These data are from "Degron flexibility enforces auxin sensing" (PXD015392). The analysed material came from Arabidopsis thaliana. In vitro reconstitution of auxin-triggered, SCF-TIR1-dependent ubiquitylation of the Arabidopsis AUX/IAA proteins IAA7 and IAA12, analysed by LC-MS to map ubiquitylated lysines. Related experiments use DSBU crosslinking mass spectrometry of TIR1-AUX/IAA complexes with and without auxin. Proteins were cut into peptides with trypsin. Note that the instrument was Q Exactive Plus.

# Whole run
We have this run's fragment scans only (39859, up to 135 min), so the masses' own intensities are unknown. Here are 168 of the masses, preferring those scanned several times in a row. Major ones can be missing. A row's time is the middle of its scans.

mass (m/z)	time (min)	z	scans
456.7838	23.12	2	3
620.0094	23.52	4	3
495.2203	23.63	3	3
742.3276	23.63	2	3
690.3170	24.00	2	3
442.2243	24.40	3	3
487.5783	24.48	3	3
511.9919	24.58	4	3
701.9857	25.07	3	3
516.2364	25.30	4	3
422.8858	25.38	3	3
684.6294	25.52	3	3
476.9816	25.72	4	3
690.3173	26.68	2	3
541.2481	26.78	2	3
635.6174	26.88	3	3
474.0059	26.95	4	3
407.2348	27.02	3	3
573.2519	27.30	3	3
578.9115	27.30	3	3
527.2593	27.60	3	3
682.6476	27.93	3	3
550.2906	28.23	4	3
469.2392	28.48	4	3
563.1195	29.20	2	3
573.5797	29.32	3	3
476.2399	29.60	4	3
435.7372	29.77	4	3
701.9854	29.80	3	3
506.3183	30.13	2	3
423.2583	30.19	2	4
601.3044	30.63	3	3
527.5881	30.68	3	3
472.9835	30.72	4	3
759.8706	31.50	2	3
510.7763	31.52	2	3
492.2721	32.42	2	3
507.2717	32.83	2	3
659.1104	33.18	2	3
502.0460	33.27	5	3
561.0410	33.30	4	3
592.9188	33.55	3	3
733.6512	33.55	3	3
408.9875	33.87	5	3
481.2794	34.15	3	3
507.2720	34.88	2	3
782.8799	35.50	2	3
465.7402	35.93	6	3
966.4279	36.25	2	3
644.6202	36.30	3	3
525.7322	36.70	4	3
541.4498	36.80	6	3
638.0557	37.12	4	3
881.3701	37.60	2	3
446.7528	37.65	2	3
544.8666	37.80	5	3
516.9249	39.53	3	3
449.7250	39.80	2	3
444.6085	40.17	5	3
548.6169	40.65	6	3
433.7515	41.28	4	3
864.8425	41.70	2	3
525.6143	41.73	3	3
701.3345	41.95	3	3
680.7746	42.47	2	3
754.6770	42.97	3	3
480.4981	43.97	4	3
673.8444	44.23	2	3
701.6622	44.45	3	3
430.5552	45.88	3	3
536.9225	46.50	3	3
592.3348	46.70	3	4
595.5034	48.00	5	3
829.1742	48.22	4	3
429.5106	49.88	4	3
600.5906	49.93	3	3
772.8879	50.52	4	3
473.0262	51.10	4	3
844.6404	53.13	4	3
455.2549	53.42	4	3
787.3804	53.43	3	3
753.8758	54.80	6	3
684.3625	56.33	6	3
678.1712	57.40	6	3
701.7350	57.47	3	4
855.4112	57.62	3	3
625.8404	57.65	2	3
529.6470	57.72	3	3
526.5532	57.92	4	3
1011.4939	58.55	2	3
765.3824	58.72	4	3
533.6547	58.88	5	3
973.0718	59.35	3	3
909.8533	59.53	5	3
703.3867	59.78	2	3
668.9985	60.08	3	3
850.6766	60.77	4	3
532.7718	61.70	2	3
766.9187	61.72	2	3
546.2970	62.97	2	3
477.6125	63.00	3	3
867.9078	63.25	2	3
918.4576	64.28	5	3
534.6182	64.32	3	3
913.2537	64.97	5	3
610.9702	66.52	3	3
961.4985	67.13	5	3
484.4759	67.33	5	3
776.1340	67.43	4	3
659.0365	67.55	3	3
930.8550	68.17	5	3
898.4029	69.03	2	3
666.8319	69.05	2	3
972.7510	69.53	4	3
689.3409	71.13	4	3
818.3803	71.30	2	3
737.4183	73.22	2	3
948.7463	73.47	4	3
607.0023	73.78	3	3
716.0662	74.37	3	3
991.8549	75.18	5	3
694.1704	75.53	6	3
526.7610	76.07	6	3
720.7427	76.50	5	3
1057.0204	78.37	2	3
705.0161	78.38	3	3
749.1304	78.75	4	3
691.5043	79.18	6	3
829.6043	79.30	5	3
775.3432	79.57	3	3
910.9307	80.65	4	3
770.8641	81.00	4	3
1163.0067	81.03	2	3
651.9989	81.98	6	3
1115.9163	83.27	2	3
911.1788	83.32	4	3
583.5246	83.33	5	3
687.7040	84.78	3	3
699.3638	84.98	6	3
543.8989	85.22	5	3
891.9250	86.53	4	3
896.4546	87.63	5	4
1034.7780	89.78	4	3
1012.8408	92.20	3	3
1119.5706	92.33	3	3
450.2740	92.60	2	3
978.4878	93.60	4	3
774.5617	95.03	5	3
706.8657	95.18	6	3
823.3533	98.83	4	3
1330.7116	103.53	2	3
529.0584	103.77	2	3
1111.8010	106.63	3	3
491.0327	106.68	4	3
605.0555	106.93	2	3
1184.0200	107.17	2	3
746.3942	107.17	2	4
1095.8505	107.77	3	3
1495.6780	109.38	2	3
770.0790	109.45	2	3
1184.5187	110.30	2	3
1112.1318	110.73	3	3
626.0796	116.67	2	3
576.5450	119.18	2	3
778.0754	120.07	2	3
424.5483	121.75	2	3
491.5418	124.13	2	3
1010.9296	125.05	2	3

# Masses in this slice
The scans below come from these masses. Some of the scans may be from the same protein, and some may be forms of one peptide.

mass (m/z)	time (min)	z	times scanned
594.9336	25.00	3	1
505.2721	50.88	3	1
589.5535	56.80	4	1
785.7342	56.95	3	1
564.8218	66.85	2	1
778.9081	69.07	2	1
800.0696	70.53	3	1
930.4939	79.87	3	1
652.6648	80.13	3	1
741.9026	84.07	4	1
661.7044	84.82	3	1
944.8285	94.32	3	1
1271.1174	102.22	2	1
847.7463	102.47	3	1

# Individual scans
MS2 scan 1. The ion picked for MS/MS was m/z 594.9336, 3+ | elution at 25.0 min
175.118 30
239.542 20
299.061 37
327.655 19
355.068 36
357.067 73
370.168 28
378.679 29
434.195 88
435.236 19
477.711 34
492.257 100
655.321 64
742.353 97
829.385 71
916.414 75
Candidate sequences: {"[Carbamyl]-GRHGSGSGQSSSYGPYR": "fairly confident, 85%"}
From: Hornerin (HRNR, Q86YZ3, Homo sapiens), a common contaminant
Peak assignments: 175.12 y1+; 370.17 b8++; 434.20 b9++; 435.24 y3+; 477.71 b10++; 492.26 y4+; 655.32 y5+; 742.35 y6+; 829.39 y7+; 916.41 y8+

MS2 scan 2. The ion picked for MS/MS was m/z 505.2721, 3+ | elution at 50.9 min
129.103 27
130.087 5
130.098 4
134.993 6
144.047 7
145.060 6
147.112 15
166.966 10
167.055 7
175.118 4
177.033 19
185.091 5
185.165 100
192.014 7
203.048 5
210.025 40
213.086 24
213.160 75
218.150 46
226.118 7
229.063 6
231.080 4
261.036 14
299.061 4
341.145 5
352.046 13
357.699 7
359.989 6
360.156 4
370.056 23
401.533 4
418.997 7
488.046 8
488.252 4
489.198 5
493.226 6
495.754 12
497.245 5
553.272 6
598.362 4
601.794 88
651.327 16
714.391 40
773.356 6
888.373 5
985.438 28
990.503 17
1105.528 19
Candidate sequences: {"VIVPDFEPRQDAK": "confident, 99%"}
From: Ubiquitin-activating enzyme E1 1 (UBA1, P93028)
Peak assignments: 129.10 y1-H2O+; 130.09 y1-NH3+; 147.11 y1+; 185.09 int(PD-CO); 185.17 a2+; 213.09 int(PD); 213.16 b2+; 218.15 y2+; 357.70 y6++; 360.16 int(PDF); 401.53 y10+++; 489.20 int(PDFE); 495.75 y8++; 497.25 int(PRQD); 553.27 y9++; 601.79 y10++; 651.33 y11++; 714.39 y6+; 990.50 y8+; 1105.53 y9+

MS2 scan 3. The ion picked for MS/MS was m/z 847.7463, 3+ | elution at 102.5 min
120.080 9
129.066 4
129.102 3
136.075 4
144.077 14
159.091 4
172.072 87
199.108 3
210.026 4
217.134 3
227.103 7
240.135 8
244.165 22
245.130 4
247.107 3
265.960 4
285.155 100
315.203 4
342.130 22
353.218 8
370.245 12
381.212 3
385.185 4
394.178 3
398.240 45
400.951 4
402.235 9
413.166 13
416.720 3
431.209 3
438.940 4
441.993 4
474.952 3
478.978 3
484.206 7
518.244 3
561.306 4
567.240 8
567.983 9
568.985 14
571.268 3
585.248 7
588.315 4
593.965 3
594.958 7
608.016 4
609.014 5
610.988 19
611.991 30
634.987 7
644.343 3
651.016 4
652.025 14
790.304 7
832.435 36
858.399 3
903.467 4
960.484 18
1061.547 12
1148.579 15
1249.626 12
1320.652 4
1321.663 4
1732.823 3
Candidate sequences: {"[Carbamyl]-QLIYTFPEDAATSTGAPFWSAPK": "fairly confident, 90%"}
From: Ubiquitin-activating enzyme E1 1 (UBA1, P93028)
Peak assignments: 120.08 imm. F; 129.07 int(GA); 129.10 y1-H2O+; 136.08 imm. Y; 144.08 a1+; 159.09 imm. W; 172.07 b1+; 199.11 int(PE-CO); 217.13 int(FP-CO); 227.10 int(PE); 244.17 y2+; 245.13 int(FP); 285.16 b2+; 315.20 y3+; 342.13 int(PED); 370.25 a3+; 381.21 b3-NH3+; 398.24 b3+; 402.24 y4+; 413.17 int(PEDA); 416.72 y7++; 431.21 int(PFW); 484.21 int(PEDAA); 561.31 b4+; 585.25 int(PEDAAT); 588.32 y5+; 644.34 b5-H2O+; 832.44 y7+; 858.40 y17-NH3++; 903.47 y8+; 960.48 y9+; 1061.55 y10+; 1148.58 y11+; 1249.63 y12+; 1320.65 y13+; 1321.66 y13+ 13C; 1732.82 y17+

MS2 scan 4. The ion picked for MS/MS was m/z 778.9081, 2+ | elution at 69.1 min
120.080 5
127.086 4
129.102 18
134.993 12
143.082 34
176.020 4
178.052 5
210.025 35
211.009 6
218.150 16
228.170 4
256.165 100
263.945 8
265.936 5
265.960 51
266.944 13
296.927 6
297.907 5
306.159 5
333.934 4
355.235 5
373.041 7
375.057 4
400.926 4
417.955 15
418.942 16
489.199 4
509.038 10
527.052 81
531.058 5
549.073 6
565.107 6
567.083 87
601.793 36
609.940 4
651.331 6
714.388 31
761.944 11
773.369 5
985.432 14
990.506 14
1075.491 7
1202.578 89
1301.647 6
Against scan 2, the neutral mass is about 43.01 Da heavier. The peaks in common include scan 2's y2+, y8+, y10++ and y11++. Moved by the same mass: scan 2's b2+ to 256.17.
Candidate sequences: {"[Carbamyl]-VIVPDFEPRQDAK": "fairly confident, 85%"}
From: Ubiquitin-activating enzyme E1 1 (UBA1, P93028)
Peak assignments: 120.08 imm. F; 129.10 y1-H2O+; 143.08 b1+; 218.15 y2+; 228.17 a2+; 256.17 b2+; 355.24 b3+; 489.20 int(PDFE); 601.79 y10++; 651.33 y11++; 714.39 b6+; 990.51 y8+; 1202.58 y10+; 1301.65 y11+

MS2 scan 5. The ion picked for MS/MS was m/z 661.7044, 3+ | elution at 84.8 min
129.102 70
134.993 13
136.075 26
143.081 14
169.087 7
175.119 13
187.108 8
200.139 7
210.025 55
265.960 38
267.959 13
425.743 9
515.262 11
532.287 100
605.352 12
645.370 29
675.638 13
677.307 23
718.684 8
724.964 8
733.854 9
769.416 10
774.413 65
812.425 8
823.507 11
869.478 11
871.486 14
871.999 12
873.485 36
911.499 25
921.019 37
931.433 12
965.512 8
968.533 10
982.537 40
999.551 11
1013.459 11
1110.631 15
Candidate sequences: {"[Carbamyl]-VVDLARDVAKVELPPYR": "fairly confident, 85%"}
From: Ubiquitin-activating enzyme E1 1 (UBA1, P93028)
Peak assignments: 136.08 imm. Y; 143.08 b1+; 175.12 y1+; 200.14 int(AK); 515.26 y4-NH3+; 532.29 y4+; 605.35 b11++; 645.37 y5+; 774.41 y6+; 812.43 b7+; 871.49 y15++; 873.49 y7+; 911.50 b8+; 921.02 y16++; 965.51 b9-NH3+; 982.54 b9+; 1110.63 b10+

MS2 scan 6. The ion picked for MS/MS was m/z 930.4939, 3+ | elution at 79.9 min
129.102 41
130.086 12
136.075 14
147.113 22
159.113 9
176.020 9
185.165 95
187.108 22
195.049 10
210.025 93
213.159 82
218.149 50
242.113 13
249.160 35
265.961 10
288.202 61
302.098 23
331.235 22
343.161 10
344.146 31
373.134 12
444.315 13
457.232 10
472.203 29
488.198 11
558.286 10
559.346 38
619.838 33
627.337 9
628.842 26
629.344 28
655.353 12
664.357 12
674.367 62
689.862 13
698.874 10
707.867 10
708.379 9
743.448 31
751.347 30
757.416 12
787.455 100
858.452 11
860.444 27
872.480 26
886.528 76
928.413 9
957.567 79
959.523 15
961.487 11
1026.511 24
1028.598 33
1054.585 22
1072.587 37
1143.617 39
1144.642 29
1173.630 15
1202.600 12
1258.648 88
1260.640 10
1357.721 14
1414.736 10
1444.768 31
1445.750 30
Candidate sequences: {"IVTDEKATTLTTASVDDAAVIDDLIAK": "confident, 99%"}
From: Ubiquitin-activating enzyme E1 1 (UBA1, P93028)
Peak assignments: 129.10 y1-H2O+; 130.09 y1-NH3+; 147.11 y1+; 159.11 int(SV-CO); 185.17 a2+; 187.11 int(SV); 213.16 b2+; 218.15 y2+; 302.10 int(DDA); 331.24 y3+; 344.15 int(IDD); 373.13 int(DDAA); 444.32 y4+; 457.23 int(IDDL); 558.29 b5+; 559.35 y5+; 628.84 b12-H2O++; 629.34 b12-NH3++; 664.36 b13-H2O++; 674.37 y6+; 707.87 b14-H2O++; 708.38 b14-NH3++; 757.42 b7+; 787.46 y7+; 858.45 b8+; 886.53 y8+; 957.57 y9+; 959.52 b9+; 1028.60 y10+; 1054.59 b10-H2O+; 1072.59 b10+; 1143.62 y11+; 1173.63 b11+; 1258.65 y12+; 1357.72 y13+; 1414.74 b14-H2O+; 1444.77 y14+

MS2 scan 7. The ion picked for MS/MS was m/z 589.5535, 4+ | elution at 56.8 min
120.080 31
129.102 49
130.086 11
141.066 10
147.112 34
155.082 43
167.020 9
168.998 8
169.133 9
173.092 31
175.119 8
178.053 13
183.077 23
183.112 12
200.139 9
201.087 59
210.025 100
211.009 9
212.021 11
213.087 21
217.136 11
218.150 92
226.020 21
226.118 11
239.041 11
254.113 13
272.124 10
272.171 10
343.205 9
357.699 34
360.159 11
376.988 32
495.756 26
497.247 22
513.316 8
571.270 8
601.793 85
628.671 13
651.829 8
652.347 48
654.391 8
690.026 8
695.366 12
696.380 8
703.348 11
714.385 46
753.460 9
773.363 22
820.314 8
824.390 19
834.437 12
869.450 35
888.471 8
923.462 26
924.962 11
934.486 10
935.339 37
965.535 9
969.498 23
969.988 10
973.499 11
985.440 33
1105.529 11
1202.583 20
Relative to scan 2, the neutral mass is about 841.39 Da heavier. The peaks in common include scan 2's y1+, y2+, y6+, y6++, y8++, y9+ and y10++.
Candidate sequences: {"EAAEAVDRVIVPDFEPRQDAK": "confident, 99%"}
From: Ubiquitin-activating enzyme E1 1 (UBA1, P93028)
Peak assignments: 120.08 imm. F; 129.10 y1-H2O+; 130.09 y1-NH3+; 147.11 y1+; 173.09 a2+; 183.08 b2-H2O+; 200.14 y2-H2O+; 201.09 b2+; 213.09 int(PD); 218.15 y2+; 254.11 b3-H2O+; 272.12 b3+; 357.70 y6++; 495.76 y8++; 497.25 int(PRQD); 571.27 b6+; 601.79 y10++; 628.67 y16+++; 652.35 y17+++; 695.37 y18+++; 696.38 y6-H2O+; 714.39 y6+; 824.39 b8-H2O+; 923.46 b9-H2O+; 969.50 y17-NH3++; 1105.53 y9+; 1202.58 y10+

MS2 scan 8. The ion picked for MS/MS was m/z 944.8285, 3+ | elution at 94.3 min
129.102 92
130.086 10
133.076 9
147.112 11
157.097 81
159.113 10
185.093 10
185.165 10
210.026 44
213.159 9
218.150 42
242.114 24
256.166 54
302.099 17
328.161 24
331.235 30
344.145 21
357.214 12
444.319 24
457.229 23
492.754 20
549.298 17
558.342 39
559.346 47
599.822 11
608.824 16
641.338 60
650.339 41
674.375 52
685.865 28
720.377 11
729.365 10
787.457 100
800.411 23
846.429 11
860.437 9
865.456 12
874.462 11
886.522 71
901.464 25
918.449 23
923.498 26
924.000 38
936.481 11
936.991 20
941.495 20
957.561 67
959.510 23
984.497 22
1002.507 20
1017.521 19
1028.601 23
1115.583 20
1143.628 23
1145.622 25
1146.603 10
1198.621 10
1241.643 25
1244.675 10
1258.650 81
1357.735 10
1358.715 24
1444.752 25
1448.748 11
Relative to scan 6, the neutral mass is about 43.00 Da heavier. Shared peaks include that scan's y7+, y8+, y9+, y10+, y11+, y12+, y13+ and y14+. Shifted by that mass: that scan's b2+ to 256.17, b7+ to 800.41, b8+ to 901.46, b9+ to 1002.51, b10+ to 1115.58.
Candidate sequences: {"[Carbamyl]-IVTDEKATTLTTASVDDAAVIDDLIAK": "fairly confident, 85%"}
From: Ubiquitin-activating enzyme E1 1 (UBA1, P93028)
Peak assignments: 129.10 a1+; 130.09 y1-NH3+; 147.11 y1+; 157.10 b1+; 185.17 int(VI-CO); 213.16 int(VI); 218.15 y2+; 256.17 b2+; 302.10 int(DDA); 331.24 y3+; 344.15 int(IDD); 357.21 b3+; 444.32 y4+; 457.23 int(IDDL); 492.75 b9-H2O++; 549.30 b10-H2O++; 559.35 y5+; 599.82 b11-H2O++; 608.82 b11++; 650.34 b12-H2O++; 674.38 y6+; 685.87 b13-H2O++; 787.46 y7+; 800.41 b7+; 886.52 y8+; 901.46 b8+; 957.56 y9+; 984.50 b9-H2O+; 1002.51 b9+; 1028.60 y10+; 1115.58 b10+; 1143.63 y11+; 1198.62 b11-H2O+; 1258.65 y12+; 1357.74 y13+; 1444.75 y14+

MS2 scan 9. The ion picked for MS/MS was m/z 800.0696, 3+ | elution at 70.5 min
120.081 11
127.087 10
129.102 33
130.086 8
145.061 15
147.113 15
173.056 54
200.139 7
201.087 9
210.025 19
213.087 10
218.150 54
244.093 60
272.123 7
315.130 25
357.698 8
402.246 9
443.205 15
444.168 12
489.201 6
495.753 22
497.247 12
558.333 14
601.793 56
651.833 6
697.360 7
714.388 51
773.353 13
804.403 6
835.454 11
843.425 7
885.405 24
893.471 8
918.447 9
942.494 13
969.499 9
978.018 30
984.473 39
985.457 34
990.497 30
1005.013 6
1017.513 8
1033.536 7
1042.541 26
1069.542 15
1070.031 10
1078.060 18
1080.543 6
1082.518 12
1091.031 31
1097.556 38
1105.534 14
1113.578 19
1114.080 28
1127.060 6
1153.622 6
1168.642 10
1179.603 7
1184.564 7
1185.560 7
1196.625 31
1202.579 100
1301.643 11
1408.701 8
Relative to scan 7, this peptide measures about 43.00 Da heavier. Recurring here: scan 7's y1+, y2+, y6+, y6++, y8++, y9+, y10+ and y10++. Shifted by that mass: that scan's b2+ to 244.09, b3+ to 315.13.
Candidate sequences: {"[Carbamyl]-EAAEAVDRVIVPDFEPRQDAK": "fairly confident, 90%"}
From: Ubiquitin-activating enzyme E1 1 (UBA1, P93028)
Peak assignments: 120.08 imm. F; 129.10 y1-H2O+; 130.09 y1-NH3+; 145.06 a1+; 147.11 y1+; 173.06 b1+; 200.14 y2-H2O+; 201.09 int(AE); 213.09 int(PD); 218.15 y2+; 244.09 b2+; 272.12 int(AAE); 315.13 b3+; 357.70 y6++; 443.21 b8++; 444.17 b4+; 489.20 int(PDFE); 495.75 y8++; 497.25 int(PRQD); 601.79 y10++; 697.36 y6-NH3+; 714.39 y6+; 835.45 y14++; 843.43 y7+; 885.41 b8+; 942.49 y16++; 978.02 y17++; 984.47 b9+; 990.50 y8+; 1042.54 y18++; 1069.54 y19-NH3++; 1078.06 y19++; 1082.52 b19-NH3++; 1091.03 b19++; 1097.56 b10+; 1105.53 y9+; 1113.58 y20++; 1114.08 y20++ 13C; 1179.60 b11-NH3+; 1184.56 y10-H2O+; 1185.56 y10-NH3+; 1196.63 b11+; 1202.58 y10+; 1301.64 y11+; 1408.70 b13+

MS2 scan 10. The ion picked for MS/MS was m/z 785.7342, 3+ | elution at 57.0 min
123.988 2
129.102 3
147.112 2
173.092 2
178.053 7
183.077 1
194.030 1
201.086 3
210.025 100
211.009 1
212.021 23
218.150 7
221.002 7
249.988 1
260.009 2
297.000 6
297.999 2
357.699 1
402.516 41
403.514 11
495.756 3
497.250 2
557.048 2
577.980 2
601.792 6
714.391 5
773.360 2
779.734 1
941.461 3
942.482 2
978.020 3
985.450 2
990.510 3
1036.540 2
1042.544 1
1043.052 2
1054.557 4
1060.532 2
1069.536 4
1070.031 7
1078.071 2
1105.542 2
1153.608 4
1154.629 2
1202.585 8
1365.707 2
The same neutral mass as scan 7, in a different charge state and at about the same time. Recurring here: scan 7's y1+, y2+, y6+, y6++, y8++, y9+, y10+ and y10++.
Candidate sequences: {"EAAEAVDRVIVPDFEPRQDAK": "confident, 99%"}
From: Ubiquitin-activating enzyme E1 1 (UBA1, P93028)
Peak assignments: 129.10 y1-H2O+; 147.11 y1+; 173.09 a2+; 183.08 b2-H2O+; 201.09 b2+; 218.15 y2+; 357.70 y6++; 495.76 y8++; 497.25 int(PRQD); 601.79 y10++; 714.39 y6+; 779.73 precursor-H2O+++; 941.46 b9+; 978.02 y17++; 990.51 y8+; 1036.54 b10-H2O+; 1042.54 y18++; 1043.05 y18++ 13C; 1054.56 b10+; 1060.53 b19-H2O++; 1069.54 b19++; 1070.03 b19++ 13C; 1078.07 y19++; 1105.54 y9+; 1153.61 b11+; 1202.59 y10+; 1365.71 b13+

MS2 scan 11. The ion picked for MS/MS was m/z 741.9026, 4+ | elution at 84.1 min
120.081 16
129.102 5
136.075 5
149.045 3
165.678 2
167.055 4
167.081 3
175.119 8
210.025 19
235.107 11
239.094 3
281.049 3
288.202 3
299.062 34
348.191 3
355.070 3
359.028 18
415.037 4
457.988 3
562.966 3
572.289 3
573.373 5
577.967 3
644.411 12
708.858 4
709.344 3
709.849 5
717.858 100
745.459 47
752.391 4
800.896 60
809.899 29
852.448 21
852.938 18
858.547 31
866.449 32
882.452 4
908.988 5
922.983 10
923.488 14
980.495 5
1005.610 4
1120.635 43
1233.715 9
Candidate sequences: {"RFPRPLQYSSSDPSLLN[Deamidated]FITATAILR": "fairly confident, 90%"}
From: Ubiquitin-activating enzyme E1 1 (UBA1, P93028)
Peak assignments: 120.08 imm. F; 136.08 imm. Y; 175.12 y1+; 288.20 y2+; 573.37 y5+; 577.97 b15+++; 644.41 y6+; 708.86 b12-H2O++; 709.34 b12-NH3++; 709.85 b12-NH3++ 13C; 717.86 b12++; 745.46 y7+; 800.90 b14-H2O++; 809.90 b14++; 858.55 y8+; 866.45 b15++; 922.98 b16++; 923.49 b16++ 13C; 980.50 b17++; 1005.61 y9+; 1120.64 y10+; 1233.72 y11+

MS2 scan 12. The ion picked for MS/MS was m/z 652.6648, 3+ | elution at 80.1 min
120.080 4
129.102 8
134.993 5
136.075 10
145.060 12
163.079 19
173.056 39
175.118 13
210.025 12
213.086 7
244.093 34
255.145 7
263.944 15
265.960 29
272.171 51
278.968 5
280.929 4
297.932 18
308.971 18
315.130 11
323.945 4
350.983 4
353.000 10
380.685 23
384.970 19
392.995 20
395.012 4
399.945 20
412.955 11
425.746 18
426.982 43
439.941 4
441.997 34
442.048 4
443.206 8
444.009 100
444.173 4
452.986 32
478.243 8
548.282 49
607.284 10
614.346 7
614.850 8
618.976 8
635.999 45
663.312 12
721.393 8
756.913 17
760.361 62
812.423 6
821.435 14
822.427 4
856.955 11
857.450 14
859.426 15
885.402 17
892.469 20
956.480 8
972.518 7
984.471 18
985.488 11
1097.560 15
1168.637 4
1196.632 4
Relative to scan 9, this peptide measures about 442.21 Da lighter. Recurring here: that scan's b2+, b3+, b4+, b8+, b8++, b9+, b10+ and b11+. Moved by the same mass, divided by the ion's charge: scan 9's y6+ to 272.17 (y2+ here), y8+ to 548.28 (y4+ here), y9+ to 663.31 (y5+ here), y10+ to 760.36 (y6+ here), y10++ to 380.69 (y6++ here).
Candidate sequences: {"[Carbamyl]-EAAEAVDRVIVPDFEPR": "fairly confident, 90%"}
From: Ubiquitin-activating enzyme E1 1 (UBA1, P93028)
Peak assignments: 120.08 imm. F; 145.06 a1+; 173.06 b1+; 175.12 y1+; 213.09 int(PD); 244.09 b2+; 255.15 y2-NH3+; 272.17 y2+; 315.13 b3+; 380.69 y6++; 443.21 b8++; 444.17 b4+; 478.24 y8-NH3++; 548.28 y4+; 614.35 y10++; 614.85 y10++ 13C; 663.31 y5+; 721.39 y12++; 756.91 y13++; 760.36 y6+; 812.42 y14-H2O++; 821.44 y14++; 856.96 y15++; 857.45 y15++ 13C; 859.43 y7+; 885.40 b8+; 892.47 y16++; 956.48 a9+; 972.52 y8+; 984.47 b9+; 1097.56 b10+; 1168.64 a11+; 1196.63 b11+

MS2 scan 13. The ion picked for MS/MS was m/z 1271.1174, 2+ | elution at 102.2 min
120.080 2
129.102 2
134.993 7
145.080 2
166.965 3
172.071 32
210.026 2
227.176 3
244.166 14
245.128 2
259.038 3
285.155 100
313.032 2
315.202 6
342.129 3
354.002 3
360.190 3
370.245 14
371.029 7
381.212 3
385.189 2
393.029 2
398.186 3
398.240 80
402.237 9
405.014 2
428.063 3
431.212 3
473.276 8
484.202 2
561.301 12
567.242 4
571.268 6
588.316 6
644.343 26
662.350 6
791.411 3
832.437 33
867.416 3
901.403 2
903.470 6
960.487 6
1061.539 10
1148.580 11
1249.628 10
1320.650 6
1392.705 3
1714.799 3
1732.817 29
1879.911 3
The same neutral mass as scan 3, at another charge and at about the same time. Recurring here: scan 3's y7+, y8+, y9+, y10+, y11+, y12+, y13+ and y17+.
Candidate sequences: {"[Carbamyl]-QLIYTFPEDAATSTGAPFWSAPK": "fairly confident, 90%"}
From: Ubiquitin-activating enzyme E1 1 (UBA1, P93028)
Peak assignments: 120.08 imm. F; 129.10 y1-H2O+; 172.07 b1+; 227.18 int(LI); 244.17 y2+; 245.13 int(FP); 285.16 b2+; 315.20 y3+; 342.13 int(PED); 370.25 a3+; 381.21 b3-NH3+; 398.24 b3+; 402.24 y4+; 484.20 int(PEDAA); 561.30 b4+; 588.32 y5+; 644.34 b5-H2O+; 662.35 b5+; 791.41 b6-H2O+; 832.44 y7+; 903.47 y8+; 960.49 y9+; 1061.54 y10+; 1148.58 y11+; 1249.63 y12+; 1320.65 y13+; 1714.80 y17-H2O+; 1732.82 y17+; 1879.91 y18+

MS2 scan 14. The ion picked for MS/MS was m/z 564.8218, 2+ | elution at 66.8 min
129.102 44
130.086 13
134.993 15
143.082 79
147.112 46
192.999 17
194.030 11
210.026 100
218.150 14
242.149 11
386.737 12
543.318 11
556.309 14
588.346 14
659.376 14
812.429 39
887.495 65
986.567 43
Candidate sequences: {"[Carbamyl]-VVDLARDVAK": "fairly confident, 85%"}
From: Ubiquitin-activating enzyme E1 1 (UBA1, P93028)
Peak assignments: 129.10 y1-H2O+; 130.09 y1-NH3+; 143.08 b1+; 147.11 y1+; 218.15 y2+; 242.15 b2+; 386.74 y7++; 556.31 precursor-NH3++; 588.35 y5+; 659.38 y6+; 812.43 b7+; 887.50 y8+; 986.57 y9+

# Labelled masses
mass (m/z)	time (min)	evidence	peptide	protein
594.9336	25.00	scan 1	[Carbamyl]-GRHGSGSGQSSSYGPYR	HRNR of Homo sapiens, a contaminant
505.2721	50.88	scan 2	VIVPDFEPRQDAK	UBA1
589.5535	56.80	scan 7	EAAEAVDRVIVPDFEPRQDAK	UBA1
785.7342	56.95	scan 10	EAAEAVDRVIVPDFEPRQDAK	UBA1
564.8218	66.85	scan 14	[Carbamyl]-VVDLARDVAK	UBA1
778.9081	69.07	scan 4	[Carbamyl]-VIVPDFEPRQDAK	UBA1
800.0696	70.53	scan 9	[Carbamyl]-EAAEAVDRVIVPDFEPRQDAK	UBA1
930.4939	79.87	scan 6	IVTDEKATTLTTASVDDAAVIDDLIAK	UBA1
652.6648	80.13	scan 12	[Carbamyl]-EAAEAVDRVIVPDFEPR	UBA1
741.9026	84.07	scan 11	RFPRPLQYSSSDPSLLN[Deamidated]FITATAILR	UBA1
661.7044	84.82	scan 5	[Carbamyl]-VVDLARDVAKVELPPYR	UBA1
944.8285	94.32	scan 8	[Carbamyl]-IVTDEKATTLTTASVDDAAVIDDLIAK	UBA1
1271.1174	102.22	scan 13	[Carbamyl]-QLIYTFPEDAATSTGAPFWSAPK	UBA1
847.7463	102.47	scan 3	[Carbamyl]-QLIYTFPEDAATSTGAPFWSAPK	UBA1

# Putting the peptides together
- Scans 2, 3, 4, 5, 6, 7, 8, 9, 10, 11, 12, 13 and 14: 8 peptides of Ubiquitin-activating enzyme E1 1 (UBA1, P93028). These scans cover residues 749-797, 814-861 and 1037-1053 of its 1080 residues.